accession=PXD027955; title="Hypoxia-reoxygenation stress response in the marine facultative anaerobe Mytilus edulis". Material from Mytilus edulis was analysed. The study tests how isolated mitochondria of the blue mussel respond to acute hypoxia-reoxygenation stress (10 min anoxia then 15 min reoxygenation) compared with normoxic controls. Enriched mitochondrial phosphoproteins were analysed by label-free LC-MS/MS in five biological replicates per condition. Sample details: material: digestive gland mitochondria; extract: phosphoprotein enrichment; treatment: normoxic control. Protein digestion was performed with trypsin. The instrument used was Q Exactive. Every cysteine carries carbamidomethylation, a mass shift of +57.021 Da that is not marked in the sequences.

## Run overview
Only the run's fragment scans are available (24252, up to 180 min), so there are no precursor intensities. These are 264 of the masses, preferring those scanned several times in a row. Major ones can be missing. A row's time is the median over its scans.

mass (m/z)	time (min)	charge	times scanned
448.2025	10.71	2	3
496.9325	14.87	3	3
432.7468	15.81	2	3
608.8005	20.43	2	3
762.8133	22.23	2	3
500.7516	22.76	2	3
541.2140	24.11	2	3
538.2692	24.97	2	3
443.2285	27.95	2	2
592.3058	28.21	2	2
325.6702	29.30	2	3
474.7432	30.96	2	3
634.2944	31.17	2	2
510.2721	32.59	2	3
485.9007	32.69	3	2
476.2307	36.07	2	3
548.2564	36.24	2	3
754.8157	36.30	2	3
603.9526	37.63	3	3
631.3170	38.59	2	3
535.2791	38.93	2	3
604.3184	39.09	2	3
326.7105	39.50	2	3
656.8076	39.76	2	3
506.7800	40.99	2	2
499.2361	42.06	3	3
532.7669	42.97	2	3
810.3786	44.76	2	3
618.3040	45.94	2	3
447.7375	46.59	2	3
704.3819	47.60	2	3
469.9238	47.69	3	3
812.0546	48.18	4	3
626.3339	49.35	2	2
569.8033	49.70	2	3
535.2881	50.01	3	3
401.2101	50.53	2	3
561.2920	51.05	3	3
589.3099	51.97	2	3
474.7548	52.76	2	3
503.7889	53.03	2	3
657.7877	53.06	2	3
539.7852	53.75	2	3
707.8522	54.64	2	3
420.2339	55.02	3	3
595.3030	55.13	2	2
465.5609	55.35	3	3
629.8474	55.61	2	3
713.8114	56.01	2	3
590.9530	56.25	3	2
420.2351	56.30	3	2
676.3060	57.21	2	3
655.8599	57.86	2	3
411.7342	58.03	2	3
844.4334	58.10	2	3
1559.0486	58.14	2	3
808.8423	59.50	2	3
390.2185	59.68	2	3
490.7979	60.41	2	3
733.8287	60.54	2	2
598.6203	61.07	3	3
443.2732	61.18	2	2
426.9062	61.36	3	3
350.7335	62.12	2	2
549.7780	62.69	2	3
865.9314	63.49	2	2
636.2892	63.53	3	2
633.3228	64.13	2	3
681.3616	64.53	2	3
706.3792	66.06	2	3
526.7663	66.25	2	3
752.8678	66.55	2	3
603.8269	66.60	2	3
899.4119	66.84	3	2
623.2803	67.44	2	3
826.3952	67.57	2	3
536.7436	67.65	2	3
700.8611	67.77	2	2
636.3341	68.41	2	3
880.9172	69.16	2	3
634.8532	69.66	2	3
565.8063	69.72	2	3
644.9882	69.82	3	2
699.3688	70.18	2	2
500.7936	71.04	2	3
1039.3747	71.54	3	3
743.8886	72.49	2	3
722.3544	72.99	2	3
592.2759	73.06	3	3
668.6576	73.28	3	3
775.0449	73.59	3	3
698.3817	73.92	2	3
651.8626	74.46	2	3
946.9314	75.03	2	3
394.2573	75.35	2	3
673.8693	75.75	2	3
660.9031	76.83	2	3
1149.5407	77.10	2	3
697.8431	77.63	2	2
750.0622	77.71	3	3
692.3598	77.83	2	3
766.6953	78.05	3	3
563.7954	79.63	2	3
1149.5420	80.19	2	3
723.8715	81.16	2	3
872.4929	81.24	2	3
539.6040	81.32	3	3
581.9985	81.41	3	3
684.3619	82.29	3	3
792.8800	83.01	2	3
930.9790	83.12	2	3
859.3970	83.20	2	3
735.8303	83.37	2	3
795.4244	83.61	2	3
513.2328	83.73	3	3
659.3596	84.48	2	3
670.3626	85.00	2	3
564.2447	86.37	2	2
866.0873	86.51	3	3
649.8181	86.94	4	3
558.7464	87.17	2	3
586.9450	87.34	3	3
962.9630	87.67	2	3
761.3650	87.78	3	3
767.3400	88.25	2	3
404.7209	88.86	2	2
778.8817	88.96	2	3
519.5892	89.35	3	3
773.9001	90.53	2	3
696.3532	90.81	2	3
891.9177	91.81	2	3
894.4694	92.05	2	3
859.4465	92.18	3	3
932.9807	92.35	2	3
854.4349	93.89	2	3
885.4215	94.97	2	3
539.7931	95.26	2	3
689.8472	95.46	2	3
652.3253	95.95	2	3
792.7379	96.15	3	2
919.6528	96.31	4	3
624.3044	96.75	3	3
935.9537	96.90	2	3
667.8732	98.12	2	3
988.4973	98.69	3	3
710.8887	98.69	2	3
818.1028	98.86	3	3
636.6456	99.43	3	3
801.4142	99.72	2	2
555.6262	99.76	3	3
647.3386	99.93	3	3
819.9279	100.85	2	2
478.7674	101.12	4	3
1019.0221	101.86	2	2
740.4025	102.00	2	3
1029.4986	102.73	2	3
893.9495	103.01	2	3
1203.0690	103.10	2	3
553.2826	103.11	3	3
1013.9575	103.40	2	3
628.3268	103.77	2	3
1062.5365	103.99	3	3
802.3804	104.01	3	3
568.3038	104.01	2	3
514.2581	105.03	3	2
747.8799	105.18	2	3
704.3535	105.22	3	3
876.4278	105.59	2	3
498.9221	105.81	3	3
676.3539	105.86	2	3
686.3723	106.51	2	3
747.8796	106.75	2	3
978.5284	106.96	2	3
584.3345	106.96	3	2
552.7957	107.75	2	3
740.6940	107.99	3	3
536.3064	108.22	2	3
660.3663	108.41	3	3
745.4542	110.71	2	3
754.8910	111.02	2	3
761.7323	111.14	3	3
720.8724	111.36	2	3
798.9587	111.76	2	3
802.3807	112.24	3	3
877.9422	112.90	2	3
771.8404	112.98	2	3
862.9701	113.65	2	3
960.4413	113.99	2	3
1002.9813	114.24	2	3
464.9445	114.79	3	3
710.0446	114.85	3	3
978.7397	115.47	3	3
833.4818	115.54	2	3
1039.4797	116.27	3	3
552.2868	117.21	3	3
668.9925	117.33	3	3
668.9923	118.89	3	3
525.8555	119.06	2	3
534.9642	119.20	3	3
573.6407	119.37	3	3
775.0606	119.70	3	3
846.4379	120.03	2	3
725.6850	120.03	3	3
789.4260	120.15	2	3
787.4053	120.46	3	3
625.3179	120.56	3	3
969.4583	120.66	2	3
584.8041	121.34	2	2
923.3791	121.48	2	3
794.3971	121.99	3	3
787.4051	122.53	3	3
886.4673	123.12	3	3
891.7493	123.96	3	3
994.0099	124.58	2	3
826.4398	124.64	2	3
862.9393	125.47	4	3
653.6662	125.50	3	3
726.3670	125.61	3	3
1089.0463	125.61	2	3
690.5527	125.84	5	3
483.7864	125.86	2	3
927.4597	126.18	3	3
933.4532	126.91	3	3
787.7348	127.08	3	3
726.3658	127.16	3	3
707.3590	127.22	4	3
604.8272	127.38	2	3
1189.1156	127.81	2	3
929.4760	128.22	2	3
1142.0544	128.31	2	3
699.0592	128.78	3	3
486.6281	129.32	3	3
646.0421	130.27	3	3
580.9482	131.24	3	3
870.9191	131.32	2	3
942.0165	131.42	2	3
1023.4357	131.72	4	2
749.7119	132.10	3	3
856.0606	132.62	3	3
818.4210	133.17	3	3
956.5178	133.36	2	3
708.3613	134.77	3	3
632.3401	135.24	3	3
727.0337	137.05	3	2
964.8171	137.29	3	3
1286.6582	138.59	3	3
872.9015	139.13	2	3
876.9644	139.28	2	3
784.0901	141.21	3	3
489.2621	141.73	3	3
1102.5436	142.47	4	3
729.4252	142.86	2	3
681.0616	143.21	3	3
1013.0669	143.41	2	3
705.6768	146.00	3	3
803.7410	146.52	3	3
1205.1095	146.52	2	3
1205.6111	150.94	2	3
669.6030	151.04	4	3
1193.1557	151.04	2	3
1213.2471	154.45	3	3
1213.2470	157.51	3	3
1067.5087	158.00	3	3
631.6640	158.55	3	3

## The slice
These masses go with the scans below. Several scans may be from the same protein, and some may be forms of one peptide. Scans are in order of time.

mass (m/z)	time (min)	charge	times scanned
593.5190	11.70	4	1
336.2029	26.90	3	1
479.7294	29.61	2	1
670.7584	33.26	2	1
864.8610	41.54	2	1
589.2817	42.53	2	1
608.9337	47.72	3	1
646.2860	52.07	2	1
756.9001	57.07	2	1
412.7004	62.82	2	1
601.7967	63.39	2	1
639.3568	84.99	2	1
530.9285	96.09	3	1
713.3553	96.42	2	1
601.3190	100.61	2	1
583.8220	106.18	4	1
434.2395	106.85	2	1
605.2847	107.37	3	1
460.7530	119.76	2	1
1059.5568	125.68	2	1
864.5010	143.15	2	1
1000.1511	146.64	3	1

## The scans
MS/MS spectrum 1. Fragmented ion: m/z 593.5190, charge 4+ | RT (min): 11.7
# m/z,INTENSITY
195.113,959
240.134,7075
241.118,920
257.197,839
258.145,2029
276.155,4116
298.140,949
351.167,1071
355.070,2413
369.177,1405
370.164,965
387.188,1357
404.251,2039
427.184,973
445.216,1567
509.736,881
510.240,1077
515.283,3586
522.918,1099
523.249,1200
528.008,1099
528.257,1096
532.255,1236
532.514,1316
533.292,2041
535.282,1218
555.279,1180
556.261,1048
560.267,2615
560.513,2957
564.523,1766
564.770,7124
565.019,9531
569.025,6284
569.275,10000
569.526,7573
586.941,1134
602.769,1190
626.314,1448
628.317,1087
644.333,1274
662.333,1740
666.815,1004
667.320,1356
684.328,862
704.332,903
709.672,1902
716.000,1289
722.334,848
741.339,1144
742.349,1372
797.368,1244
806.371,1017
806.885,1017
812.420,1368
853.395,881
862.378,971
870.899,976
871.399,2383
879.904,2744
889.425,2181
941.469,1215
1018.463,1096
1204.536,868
Candidates: no peptide assigned

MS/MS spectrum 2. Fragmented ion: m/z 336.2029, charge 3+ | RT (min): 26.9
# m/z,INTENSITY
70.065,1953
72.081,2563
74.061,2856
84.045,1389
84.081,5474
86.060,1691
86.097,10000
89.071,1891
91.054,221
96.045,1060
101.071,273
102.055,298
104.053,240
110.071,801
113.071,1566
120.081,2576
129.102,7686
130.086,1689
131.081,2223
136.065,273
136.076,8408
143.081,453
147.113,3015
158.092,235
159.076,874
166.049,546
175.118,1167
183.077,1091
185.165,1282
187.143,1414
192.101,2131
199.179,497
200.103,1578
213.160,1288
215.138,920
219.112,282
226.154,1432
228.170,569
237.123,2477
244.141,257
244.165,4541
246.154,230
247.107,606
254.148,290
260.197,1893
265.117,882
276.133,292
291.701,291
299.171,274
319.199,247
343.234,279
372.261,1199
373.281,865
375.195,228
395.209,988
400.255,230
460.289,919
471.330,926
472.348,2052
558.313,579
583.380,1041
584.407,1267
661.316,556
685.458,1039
Candidates:
- GTYTLVKPK	0.99
Ions assigned:
immonium L/I	86.10
immonium Y	136.08
y1-H2O+	129.10
immonium K-NH3	84.08
y2+	244.17
y1+	147.11
y1++	74.06
immonium V	72.08
internal-TY-CO	237.12
a2+	131.08
immonium P	70.07
y1-NH3+	130.09
y2-H2O+	226.15
internal-TL-CO	187.14
internal-LV	213.16
internal-LV-CO	185.17
y5+	584.41
y3+	372.26
y6+	685.46
y4+	471.33
internal-TL	215.14
internal-TY	265.12
b2+	159.08
internal-TY-H2O	247.11
internal-VK	228.17
y6++	343.23

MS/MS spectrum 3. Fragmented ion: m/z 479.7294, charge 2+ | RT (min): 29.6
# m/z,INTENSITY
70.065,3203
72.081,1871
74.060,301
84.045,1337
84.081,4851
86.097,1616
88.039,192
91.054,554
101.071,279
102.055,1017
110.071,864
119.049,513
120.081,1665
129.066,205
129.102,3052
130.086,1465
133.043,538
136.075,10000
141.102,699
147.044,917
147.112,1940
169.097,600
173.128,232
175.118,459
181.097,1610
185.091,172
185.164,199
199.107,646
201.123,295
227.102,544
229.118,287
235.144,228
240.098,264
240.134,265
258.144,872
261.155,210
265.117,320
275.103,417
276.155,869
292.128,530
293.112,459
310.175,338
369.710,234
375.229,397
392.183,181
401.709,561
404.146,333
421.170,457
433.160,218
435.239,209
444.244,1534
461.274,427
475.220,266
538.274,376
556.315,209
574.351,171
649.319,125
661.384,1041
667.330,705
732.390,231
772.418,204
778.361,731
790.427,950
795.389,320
Candidates:
- YQEYVEK	0.99
Ions assigned:
immonium Y	136.08
immonium K-NH3	84.08
y1-H2O+	129.10
y1+	147.11
immonium V	72.08
y1-NH3+	130.09
immonium E-H2O	84.05
immonium E	102.06
y2-H2O+	258.14
y2+	276.16
y6-NH3+	778.36
y5+	667.33
b2+	292.13
b3+	421.17
b2-NH3+	275.10
y3+	375.23
b3-NH3+	404.15
y6+	795.39
immonium Q	101.07
internal-EYV	392.18
y5-H2O+	649.32

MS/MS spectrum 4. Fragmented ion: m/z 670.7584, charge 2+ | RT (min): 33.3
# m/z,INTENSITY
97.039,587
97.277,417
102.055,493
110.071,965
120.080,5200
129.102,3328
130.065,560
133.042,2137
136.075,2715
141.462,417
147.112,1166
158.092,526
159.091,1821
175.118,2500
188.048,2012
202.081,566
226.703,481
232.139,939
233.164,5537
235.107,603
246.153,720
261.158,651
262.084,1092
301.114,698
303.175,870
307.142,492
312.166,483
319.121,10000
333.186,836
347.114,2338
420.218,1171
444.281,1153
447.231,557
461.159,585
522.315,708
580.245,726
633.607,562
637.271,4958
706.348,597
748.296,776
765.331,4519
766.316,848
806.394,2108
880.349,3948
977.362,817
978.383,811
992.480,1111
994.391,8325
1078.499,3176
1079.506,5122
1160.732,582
Candidates:
- CWNDQGCSTGR	0.99
Ions assigned:
a2+	319.12
y9+	994.39
y6+	637.27
y7+	765.33
y8+	880.35
y1+	175.12
b2+	347.11
a1+	133.04
immonium W	159.09
y4+	420.22
y2+	232.14
y3+	333.19
y9-NH3+	977.36
y7-NH3+	748.30
y5+	580.25
internal-DQG	301.11
b3+	461.16
y1-NH3+	158.09

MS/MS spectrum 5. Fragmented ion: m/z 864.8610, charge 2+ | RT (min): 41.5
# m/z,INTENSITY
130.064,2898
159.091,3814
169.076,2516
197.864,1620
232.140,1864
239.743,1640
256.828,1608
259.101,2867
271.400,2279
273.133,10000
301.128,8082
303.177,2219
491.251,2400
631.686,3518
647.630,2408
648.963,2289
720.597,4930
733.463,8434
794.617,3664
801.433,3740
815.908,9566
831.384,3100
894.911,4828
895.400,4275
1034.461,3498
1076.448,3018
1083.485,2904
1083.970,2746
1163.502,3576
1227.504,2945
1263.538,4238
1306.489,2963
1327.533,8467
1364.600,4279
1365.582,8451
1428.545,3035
Candidates:
- NWTTSEDEM[Oxidation]QSTQR	0.75
- something unlisted	0.25
Ions assigned:
a2+	273.13
y11+	1327.53
b2+	301.13
y7+	895.40
y11-CH4SO+	1263.54
immonium W	159.09
y4+	491.25
y2+	303.18

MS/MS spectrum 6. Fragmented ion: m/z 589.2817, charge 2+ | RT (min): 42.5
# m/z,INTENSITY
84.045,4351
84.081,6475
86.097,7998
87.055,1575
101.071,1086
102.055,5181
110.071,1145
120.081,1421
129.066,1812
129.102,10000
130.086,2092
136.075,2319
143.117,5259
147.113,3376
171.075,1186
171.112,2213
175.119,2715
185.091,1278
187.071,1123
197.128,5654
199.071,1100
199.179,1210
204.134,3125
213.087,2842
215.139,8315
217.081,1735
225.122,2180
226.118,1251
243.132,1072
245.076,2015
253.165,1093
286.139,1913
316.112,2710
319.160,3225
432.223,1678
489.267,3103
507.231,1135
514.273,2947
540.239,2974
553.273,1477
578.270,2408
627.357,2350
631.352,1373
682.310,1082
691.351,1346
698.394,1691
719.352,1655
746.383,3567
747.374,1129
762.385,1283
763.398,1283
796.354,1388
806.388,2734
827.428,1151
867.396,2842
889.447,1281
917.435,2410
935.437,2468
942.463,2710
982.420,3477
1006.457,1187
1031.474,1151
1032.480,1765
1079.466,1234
Candidates:
- EIESTEGIDGK	0.99
Ions assigned:
y1-H2O+	129.10
a2+	215.14
immonium L/I	86.10
immonium K-NH3	84.08
a1+	102.06
immonium E-H2O	84.05
y1+	147.11
y3+	319.16
y2+	204.13
y5+	489.27
y8+	806.39
y9+	935.44
b2-H2O+	225.12
y1-NH3+	130.09
internal-GID	286.14
y7+	719.35
y10-NH3+	1031.47
b2+	243.13

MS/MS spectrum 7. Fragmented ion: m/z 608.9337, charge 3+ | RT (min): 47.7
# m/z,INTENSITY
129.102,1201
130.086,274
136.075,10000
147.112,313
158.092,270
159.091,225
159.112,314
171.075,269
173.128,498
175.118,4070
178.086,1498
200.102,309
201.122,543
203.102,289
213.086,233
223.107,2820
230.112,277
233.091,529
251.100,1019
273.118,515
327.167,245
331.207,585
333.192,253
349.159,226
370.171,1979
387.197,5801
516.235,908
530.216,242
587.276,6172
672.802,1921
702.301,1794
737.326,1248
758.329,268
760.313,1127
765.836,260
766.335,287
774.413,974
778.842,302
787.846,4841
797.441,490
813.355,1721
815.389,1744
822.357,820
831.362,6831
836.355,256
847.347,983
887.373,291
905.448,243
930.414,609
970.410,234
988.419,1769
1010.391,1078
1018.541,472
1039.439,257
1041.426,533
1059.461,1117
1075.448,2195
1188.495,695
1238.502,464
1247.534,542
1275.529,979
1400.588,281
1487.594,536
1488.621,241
Candidates:
- YSTEEREDLDAEPDR	0.99
Ions assigned:
immonium Y	136.08
y14++	831.36
y5+	587.28
y3+	387.20
y13++	787.85
y1+	175.12
a2+	223.11
y3-NH3+	370.17
y11++	672.80
y6+	702.30
y7+	815.39
y12++	737.33
y9+	1059.46
b8+	1010.39
b2+	251.10
y4+	516.24
y14-H2O++	822.36
y8+	930.41
b2-H2O+	233.09
y2-NH3+	273.12
b10+	1238.50
y13-H2O++	778.84
b6+	766.34
y1-NH3+	158.09
internal-ERED	530.22
internal-PD	213.09

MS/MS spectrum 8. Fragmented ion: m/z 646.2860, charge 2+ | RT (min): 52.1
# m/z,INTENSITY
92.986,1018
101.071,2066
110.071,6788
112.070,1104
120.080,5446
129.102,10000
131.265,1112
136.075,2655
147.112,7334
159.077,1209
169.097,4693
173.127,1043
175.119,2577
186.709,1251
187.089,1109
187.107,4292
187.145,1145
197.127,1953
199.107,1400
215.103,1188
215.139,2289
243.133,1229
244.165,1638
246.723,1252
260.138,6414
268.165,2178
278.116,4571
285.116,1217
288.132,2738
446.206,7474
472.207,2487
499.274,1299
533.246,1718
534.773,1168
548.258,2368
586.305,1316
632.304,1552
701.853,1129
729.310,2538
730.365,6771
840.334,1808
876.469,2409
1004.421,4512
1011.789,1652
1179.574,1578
Candidates:
- TWFQAADHCR	0.50
- something unlisted	0.50
Ions assigned:
immonium H	110.07
a2+	260.14
immonium F	120.08
y8+	1004.42
b2+	288.13
y1+	175.12
y6+	729.31
y3+	472.21
immonium Q	101.07
y7-NH3+	840.33
internal-WFQA	533.25

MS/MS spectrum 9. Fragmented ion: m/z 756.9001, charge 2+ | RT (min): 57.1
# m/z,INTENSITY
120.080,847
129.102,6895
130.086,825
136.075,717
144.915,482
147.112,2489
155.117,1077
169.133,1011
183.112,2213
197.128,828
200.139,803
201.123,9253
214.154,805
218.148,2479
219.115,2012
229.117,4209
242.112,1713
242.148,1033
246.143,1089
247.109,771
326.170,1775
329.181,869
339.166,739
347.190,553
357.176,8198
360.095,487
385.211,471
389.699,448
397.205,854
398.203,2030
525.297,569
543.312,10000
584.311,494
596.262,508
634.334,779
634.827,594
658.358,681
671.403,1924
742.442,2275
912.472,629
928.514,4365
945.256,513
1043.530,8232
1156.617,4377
Candidates:
- DIQIDGEAKPVEAK	0.99
Ions assigned:
y5+	543.31
a2+	201.12
y10+	1043.53
b3+	357.18
y1-H2O+	129.10
y11+	1156.62
y9+	928.51
b2+	229.12
y1+	147.11
y2+	218.15
y7+	742.44
y6+	671.40
internal-PVE	326.17
internal-IQ	242.15
internal-PV-CO	169.13
a3+	329.18
internal-PVEA	397.21
internal-PV	197.13
y1-NH3+	130.09
internal-IQ-CO	214.15
y2-H2O+	200.14
y12-NH3++	634.33
b3-H2O+	339.17
y5-H2O+	525.30
y3+	347.19

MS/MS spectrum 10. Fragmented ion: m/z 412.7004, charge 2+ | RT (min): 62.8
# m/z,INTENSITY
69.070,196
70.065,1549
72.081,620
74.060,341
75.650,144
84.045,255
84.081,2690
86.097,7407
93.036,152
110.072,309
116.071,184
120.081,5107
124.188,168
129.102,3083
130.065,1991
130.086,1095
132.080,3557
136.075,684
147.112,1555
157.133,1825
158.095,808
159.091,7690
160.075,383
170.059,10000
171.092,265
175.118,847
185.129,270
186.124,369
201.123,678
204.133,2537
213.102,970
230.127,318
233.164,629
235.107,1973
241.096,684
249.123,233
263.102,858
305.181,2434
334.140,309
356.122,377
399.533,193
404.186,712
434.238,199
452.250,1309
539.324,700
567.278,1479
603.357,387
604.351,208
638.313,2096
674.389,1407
Candidates:
- WADFTGK	0.99
Ions assigned:
immonium W	159.09
immonium F	120.08
y1-H2O+	129.10
immonium K-NH3	84.08
y2+	204.13
y3+	305.18
y6+	638.31
y1+	147.11
y5+	567.28
y4+	452.25
y1-NH3+	130.09
parent-NH3++	404.19
y2-H2O+	186.12
immonium T	74.06
a2+	230.13
internal-ADF	334.14
y4-H2O+	434.24

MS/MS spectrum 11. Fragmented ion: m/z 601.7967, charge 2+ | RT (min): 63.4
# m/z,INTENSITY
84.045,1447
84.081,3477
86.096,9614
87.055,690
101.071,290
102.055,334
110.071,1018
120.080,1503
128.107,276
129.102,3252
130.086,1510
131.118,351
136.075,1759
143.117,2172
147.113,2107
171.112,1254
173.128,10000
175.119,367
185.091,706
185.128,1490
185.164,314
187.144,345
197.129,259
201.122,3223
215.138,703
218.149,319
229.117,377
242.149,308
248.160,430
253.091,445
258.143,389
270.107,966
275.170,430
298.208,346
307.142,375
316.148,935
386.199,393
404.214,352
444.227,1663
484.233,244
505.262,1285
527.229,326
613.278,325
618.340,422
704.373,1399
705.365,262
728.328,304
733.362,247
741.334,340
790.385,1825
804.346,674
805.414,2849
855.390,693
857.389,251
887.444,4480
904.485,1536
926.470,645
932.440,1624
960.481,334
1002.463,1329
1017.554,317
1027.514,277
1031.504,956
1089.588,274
Candidates:
- SIDPGDLTEQK	0.99
Ions assigned:
a2+	173.13
immonium L/I	86.10
y8+	887.44
immonium K-NH3	84.08
y1-H2O+	129.10
b2+	201.12
y1+	147.11
y7+	790.39
y8++	444.23
y1-NH3+	130.09
immonium E-H2O	84.05
y9+	1002.46
y4+	505.26
internal-DPG	270.11
b3+	316.15
internal-LT	215.14
y2+	275.17
y5+	618.34
y3-H2O+	386.20
y2-NH3+	258.14
internal-ID	229.12
y3+	404.21
internal-LT-CO	187.14
immonium E	102.06
internal-PGDLTE	613.28
immonium Q	101.07
internal-LT-H2O	197.13
y6+	733.36

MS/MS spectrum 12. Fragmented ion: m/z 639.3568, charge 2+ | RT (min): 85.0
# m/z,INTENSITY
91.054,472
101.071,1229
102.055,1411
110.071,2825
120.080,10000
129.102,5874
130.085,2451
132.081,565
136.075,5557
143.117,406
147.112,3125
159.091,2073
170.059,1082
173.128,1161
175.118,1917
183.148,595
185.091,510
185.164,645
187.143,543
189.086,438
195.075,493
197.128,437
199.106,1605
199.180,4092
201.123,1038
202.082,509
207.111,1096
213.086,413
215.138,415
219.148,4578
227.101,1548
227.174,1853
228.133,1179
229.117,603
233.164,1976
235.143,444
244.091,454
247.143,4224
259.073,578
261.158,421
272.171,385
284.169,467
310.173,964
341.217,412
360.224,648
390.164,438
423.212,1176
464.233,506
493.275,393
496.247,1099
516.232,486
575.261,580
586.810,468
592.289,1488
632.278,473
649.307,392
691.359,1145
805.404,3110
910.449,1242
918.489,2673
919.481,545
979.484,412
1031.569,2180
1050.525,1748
Candidates:
- VFLLNVQESTK	0.99
Ions assigned:
immonium F	120.08
y1-H2O+	129.10
a2+	219.15
b2+	247.14
y1+	147.11
y7+	805.40
y8+	918.49
y1-NH3+	130.09
y9+	1031.57
y5+	592.29
immonium E	102.06
immonium Q	101.07
y6+	691.36
b3+	360.22
y5-NH3+	575.26
y4+	464.23
internal-LLN	341.22

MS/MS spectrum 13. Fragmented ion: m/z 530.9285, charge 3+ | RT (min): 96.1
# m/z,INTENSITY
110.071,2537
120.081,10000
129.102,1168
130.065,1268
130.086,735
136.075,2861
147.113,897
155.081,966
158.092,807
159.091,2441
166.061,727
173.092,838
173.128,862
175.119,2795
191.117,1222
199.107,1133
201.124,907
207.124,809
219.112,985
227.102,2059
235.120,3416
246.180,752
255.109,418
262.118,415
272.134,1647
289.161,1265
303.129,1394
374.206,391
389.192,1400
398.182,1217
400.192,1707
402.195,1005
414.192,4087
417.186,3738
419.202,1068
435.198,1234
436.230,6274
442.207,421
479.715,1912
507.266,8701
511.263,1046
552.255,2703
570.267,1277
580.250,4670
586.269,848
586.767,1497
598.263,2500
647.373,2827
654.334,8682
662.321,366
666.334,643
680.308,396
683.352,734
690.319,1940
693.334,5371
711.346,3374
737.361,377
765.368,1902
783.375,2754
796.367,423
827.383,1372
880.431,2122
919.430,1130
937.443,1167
Candidates:
- EAPHYLPEFAFNR	0.99
Ions assigned:
immonium F	120.08
y4+	507.27
y5+	654.33
y3+	436.23
b6-H2O+	693.33
b5-H2O+	580.25
b4-H2O+	417.19
internal-PH	235.12
b6+	711.35
immonium Y	136.08
y1+	175.12
y6+	783.38
immonium H	110.07
b5+	598.26
y7+	880.43
internal-PE	227.10
y6-H2O+	765.37
y2-NH3+	272.13
a5+	570.27
y2+	289.16
b4+	435.20
internal-FA-CO	191.12
internal-PHY	398.18
b8+	937.44
internal-PE-CO	199.11
b8-H2O+	919.43
y3-NH3+	419.20
internal-PHYL	511.26
internal-FA	219.11
a2+	173.09
internal-PH-CO	207.12
y1-NH3+	158.09
a6+	683.35
internal-FN	262.12
internal-YLP	374.21
internal-PHYLPE	737.36

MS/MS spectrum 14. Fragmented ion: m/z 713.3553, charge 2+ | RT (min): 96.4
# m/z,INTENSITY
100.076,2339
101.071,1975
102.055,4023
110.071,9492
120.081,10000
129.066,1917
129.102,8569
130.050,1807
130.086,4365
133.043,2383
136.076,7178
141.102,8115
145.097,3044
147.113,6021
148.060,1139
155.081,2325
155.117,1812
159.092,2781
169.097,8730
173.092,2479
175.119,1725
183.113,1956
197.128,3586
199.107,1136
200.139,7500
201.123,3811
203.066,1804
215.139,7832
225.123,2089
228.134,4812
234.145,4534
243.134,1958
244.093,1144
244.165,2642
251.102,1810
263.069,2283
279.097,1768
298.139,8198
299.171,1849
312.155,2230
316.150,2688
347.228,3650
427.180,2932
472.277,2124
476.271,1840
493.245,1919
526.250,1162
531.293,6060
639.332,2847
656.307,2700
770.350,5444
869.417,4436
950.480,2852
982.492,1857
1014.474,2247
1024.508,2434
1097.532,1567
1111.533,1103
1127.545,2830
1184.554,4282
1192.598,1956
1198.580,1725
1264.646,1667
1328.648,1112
Candidates:
- PAEIDM[Oxidation]LYELSK as its M+1 isotope	0.90
Ions assigned:
b2+	169.10
y1-H2O+	129.10
b3+	298.14
a2+	141.10
immonium Y	136.08
y1+	147.11
y2+	234.15
y1-NH3+	130.09
immonium E	102.06
y3+	347.23
y8-CH4SO+	950.48
y5+	639.33
y8+	1014.47
y4+	476.27
b5+	526.25

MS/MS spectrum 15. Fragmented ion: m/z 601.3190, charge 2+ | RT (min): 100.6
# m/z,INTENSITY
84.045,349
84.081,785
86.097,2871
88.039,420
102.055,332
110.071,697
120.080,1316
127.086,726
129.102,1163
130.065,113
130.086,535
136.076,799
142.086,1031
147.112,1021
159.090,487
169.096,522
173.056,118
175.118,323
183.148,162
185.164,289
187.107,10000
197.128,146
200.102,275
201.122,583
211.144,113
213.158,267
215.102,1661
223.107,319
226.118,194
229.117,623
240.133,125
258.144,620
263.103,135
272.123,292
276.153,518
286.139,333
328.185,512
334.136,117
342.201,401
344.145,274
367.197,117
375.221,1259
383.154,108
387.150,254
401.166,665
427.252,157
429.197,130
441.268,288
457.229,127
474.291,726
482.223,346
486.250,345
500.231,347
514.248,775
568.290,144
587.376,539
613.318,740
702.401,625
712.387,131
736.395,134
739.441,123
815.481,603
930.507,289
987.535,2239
Candidates:
- DVGDLDLVVEK	0.99
Ions assigned:
a2+	187.11
immonium L/I	86.10
y9+	987.54
b2+	215.10
y3+	375.22
y1-H2O+	129.10
y1+	147.11
immonium K-NH3	84.08
y4+	474.29
internal-GDLD	401.17
y6+	702.40
internal-DL	229.12
y2-H2O+	258.14
y7+	815.48
internal-DL-CO	201.12
y5+	587.38
y1-NH3+	130.09
y2+	276.15
internal-DLV	328.19
a1+	88.04
internal-LDL	342.20
immonium E-H2O	84.05
b5+	500.23
b5-H2O+	482.22
internal-GDL	286.14
immonium E	102.06
b3+	272.12
internal-LV-CO	185.16
y8+	930.51
internal-LDLV	441.27
internal-DLD	344.15
internal-LV	213.16
b4+	387.15
internal-DLVV	427.25
internal-DLDL	457.23
internal-GD	173.06

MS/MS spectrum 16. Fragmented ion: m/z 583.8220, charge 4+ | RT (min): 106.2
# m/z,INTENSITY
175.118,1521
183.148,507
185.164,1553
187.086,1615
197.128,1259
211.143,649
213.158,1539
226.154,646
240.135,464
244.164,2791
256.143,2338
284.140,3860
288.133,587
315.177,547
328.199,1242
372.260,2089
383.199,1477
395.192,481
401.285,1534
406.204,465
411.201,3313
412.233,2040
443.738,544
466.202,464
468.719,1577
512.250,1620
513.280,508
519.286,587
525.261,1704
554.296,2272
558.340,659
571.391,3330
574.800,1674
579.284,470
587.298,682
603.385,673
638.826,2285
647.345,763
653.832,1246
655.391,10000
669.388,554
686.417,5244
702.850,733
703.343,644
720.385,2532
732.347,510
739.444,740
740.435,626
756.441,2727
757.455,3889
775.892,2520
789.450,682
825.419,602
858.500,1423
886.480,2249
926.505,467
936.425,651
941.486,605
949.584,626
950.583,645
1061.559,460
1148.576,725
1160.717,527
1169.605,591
Candidates:
- LPTASVIVPFHNEHWTTLLR as its M+1 isotope	0.90
Ions assigned:
y12++	775.89
y3+	401.29
y1+	175.12
y10++	653.83
y6+	789.45
y5+	603.39
b2+	211.14
y13++	825.42
y9+	1169.61
y8-H2O++	519.29
a2+	183.15
y7+	926.51

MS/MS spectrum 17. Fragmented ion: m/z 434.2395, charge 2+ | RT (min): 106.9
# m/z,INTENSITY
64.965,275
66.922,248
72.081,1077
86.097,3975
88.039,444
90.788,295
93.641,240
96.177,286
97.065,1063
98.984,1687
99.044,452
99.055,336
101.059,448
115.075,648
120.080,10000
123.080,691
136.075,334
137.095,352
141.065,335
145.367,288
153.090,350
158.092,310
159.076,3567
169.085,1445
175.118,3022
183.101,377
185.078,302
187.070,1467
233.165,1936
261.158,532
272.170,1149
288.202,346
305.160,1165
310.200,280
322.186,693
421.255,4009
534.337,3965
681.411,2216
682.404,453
Candidates:
- ADFLFVR	0.85
- ADFLVFR	0.05
These differ by one swap of neighbours.
Ions assigned, assuming the first:
immonium F	120.08
y3+	421.26
immonium L/I	86.10
y4+	534.34
a2+	159.08
y1+	175.12
y5+	681.41
internal-FL-CO	233.17
b2+	187.07
immonium V	72.08
internal-FL	261.16
immonium D	88.04
y1-NH3+	158.09

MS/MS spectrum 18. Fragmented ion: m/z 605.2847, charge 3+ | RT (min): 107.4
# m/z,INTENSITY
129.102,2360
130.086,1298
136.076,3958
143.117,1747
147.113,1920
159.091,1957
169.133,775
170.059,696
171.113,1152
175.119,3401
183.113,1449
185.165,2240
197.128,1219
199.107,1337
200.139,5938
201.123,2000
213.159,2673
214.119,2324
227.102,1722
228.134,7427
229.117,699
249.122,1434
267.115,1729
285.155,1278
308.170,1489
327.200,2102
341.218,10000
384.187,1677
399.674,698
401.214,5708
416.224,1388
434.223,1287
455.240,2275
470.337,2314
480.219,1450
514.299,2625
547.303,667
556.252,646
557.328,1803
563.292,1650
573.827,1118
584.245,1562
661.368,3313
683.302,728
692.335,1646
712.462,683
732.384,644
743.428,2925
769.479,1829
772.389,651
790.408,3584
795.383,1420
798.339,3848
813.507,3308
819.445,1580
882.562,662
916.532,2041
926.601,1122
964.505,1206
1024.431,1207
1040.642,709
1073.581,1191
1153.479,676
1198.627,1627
Candidates:
- SPDHFVDPEEFLPER	0.99
Ions assigned:
y3+	401.21
b7+	798.34
y6+	790.41
y1+	175.12
y5+	661.37
y4+	514.30
y3-NH3+	384.19
b5+	584.25
b9+	1024.43
b7++	399.67
b10+	1153.48
a5+	556.25

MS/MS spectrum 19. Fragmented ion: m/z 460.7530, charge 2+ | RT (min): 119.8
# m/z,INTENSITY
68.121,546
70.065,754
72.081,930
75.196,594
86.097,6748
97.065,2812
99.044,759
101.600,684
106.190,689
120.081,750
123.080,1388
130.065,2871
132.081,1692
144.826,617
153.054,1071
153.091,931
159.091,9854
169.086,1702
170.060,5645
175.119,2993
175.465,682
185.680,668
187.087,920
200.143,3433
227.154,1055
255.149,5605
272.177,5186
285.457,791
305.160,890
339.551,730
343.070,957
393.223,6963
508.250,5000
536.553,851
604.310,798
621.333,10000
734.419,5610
Candidates:
- WLIDAFR	0.99
Ions assigned:
y5+	621.33
immonium W	159.09
y3+	393.22
immonium L/I	86.10
y6+	734.42
a2+	272.18
y4+	508.25
y1+	175.12
y2-NH3+	305.16
y5-NH3+	604.31
immonium F	120.08

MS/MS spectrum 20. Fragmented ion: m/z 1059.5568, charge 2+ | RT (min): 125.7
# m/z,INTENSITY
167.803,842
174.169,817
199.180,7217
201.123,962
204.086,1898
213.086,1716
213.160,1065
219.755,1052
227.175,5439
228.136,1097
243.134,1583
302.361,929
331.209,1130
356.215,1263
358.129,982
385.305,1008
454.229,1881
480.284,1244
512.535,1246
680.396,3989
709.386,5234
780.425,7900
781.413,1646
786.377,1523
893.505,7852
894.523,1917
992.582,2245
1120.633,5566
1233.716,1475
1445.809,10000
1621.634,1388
Candidates:
- LLESDDPDLQVLATQSFVK	0.99
Ions assigned:
y13+	1445.81
y7+	780.43
y8+	893.51
a2+	199.18
y10+	1120.63
b2+	227.18
y6+	709.39
y9+	992.58
internal-PDLQ	454.23
internal-DP	213.09
internal-LE	243.13
y11+	1233.72
b3+	356.22
y4+	480.28
internal-VL	213.16

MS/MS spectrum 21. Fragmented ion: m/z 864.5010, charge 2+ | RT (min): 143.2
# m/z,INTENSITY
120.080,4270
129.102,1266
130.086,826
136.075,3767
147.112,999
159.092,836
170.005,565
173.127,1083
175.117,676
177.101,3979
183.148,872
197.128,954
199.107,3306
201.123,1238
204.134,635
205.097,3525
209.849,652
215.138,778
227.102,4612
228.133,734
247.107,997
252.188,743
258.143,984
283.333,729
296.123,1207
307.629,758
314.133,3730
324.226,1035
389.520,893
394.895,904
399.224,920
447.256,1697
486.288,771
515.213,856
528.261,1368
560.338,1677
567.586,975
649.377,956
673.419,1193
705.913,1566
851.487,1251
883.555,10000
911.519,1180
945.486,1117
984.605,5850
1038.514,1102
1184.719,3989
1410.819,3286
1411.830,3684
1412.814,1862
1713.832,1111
Candidates:
- GFLPESLTPLLLATQK	0.99
Ions assigned:
y8+	883.56
y9+	984.61
internal-PE	227.10
immonium F	120.08
y11+	1184.72
a2+	177.10
internal-PES	314.13
y13+ M+1	1411.83
b2+	205.10
internal-TP	199.11
y13+	1410.82
y4+	447.26
y5+	560.34
y13++	705.91
internal-PESLT	528.26
y1-H2O+	129.10
internal-SL	201.12
internal-PES-H2O	296.12
y6+	673.42
internal-SL-CO	173.13
internal-PLL	324.23
y1+	147.11
y2-NH3+	258.14
internal-LT-H2O	197.13
internal-SLTP	399.22
y1-NH3+	130.09
internal-LT	215.14

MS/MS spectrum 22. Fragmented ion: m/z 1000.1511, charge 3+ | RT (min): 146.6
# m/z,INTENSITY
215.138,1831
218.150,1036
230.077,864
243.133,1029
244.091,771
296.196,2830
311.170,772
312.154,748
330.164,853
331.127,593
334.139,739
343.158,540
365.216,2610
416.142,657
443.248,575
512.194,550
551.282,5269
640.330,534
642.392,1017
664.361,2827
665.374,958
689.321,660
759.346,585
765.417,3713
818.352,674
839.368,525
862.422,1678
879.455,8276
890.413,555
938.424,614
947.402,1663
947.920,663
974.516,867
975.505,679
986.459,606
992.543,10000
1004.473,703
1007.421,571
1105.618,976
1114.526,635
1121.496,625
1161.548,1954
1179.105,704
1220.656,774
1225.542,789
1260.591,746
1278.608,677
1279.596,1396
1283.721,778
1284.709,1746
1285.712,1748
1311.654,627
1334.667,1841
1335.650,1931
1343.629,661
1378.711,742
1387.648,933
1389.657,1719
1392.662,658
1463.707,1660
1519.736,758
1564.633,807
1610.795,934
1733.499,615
Candidates:
- LSIETNDETKEQFEDNIINTIGEFAK	0.90
Ions assigned:
y9+	992.54
y8+	879.46
y5+	551.28
y7+	765.42
b3-H2O+	296.20
y6+	664.36
y3+	365.22
internal-TI	215.14
y8-NH3+	862.42
b16++	947.40
y2+	218.15
internal-IE	243.13
y10+	1105.62
y14+	1610.80
y9-H2O+	974.52
internal-ND	230.08
internal-SIE	330.16
internal-SIE-H2O	312.15
b11+	1260.59
internal-GEF	334.14
y9-NH3+	975.51
y22++	1278.61
b10-NH3+	1114.53
b16-H2O++	938.42
b13-H2O++	759.35
b4+	443.25
b15++	890.41
internal-DNI	343.16
b6-H2O+	640.33

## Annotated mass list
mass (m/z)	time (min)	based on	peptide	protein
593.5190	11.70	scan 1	not assigned	-
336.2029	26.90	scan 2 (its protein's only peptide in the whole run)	GTYTLVKPK	Protein kinase domain-containing protein (A0A8S3Q028) (rests on one peptide)
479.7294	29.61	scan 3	YQEYVEK	EPS8 (A0A8S3PSI6)
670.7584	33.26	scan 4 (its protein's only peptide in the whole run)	CWNDQGCSTGR	MRC (A0A8S3SPP1) (rests on one peptide)
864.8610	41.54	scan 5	NWTTSEDEM[Oxidation]QSTQR (uncertain)	EPS8 (A0A8S3PSI6), if the peptide is right
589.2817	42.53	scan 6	EIESTEGIDGK	Signal recognition particle subunit SRP68 (A0A8S3PSR4)
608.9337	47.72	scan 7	YSTEEREDLDAEPDR	Sodium/glucose cotransporter 4 (A0A8S3QBX6)
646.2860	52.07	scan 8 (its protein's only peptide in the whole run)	TWFQAADHCR (only a guess)	MRC (A0A8S3S0G8), if the peptide is right (rests on one peptide)
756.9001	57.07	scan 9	DIQIDGEAKPVEAK	FixB (A0A8S3U590)
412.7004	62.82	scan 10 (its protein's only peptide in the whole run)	WADFTGK	Serine/threonine-protein phosphatase 6 regulatory subunit 1,Serine/threonine-protein phosphatase 6 regulatory subunit 3 (A0A8S3T6W0) (rests on one peptide)
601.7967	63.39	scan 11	SIDPGDLTEQK	Polypeptide N-acetylgalactosaminyltransferase (A0A8S3VJ61)
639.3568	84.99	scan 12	VFLLNVQESTK	Signal recognition particle subunit SRP68 (A0A8S3PSR4)
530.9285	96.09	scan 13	EAPHYLPEFAFNR	EFR3 (A0A8S3TLF2)
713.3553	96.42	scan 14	PAEIDM[Oxidation]LYELSK as its M+1 isotope	NADH dehydrogenase [ubiquinone] flavoprotein 1, mitochondrial (A0A8S3TEM8)
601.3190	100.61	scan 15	DVGDLDLVVEK	EFR3 (A0A8S3TLF2)
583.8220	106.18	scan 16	LPTASVIVPFHNEHWTTLLR as its M+1 isotope	Polypeptide N-acetylgalactosaminyltransferase (A0A8S3VJ61)
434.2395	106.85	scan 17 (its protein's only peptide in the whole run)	ADFLFVR	Insulin-induced gene 1 protein,Insulin-induced gene 2 protein (A0A8S3QTV1) (rests on one peptide)
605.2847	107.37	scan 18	SPDHFVDPEEFLPER	CYP49A (A0A8S3QHD5)
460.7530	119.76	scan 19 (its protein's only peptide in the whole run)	WLIDAFR	COR domain-containing protein (A0A8S3U529) (or a close relative) (rests on one peptide)
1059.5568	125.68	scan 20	LLESDDPDLQVLATQSFVK	EFR3 (A0A8S3TLF2)
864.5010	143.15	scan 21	GFLPESLTPLLLATQK	FixB (A0A8S3U590)
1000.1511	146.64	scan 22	LSIETNDETKEQFEDNIINTIGEFAK	EFR3 (A0A8S3TLF2)

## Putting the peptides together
- Scans 6 and 12: 2 peptides of Signal recognition particle subunit SRP68 (MEDL_1877, A0A8S3PSR4). These scans cover residues 287-308 of its 602 residues.
- Scans 9 and 21: 2 peptides of FixB (MEDL_53655, A0A8S3U590). These scans cover residues 88-103 and 339-352 of its 417 residues.
- Scans 11 and 16: 2 peptides of Polypeptide N-acetylgalactosaminyltransferase (MEDL_68085, A0A8S3VJ61). These scans cover residues 142-161 and 378-388 of its 565 residues.
- Scans 13, 15, 20 and 22: 4 peptides of EFR3 (MEDL_44785, A0A8S3TLF2). These scans cover residues 105-123, 369-394, 494-504 and 620-632 of its 711 residues.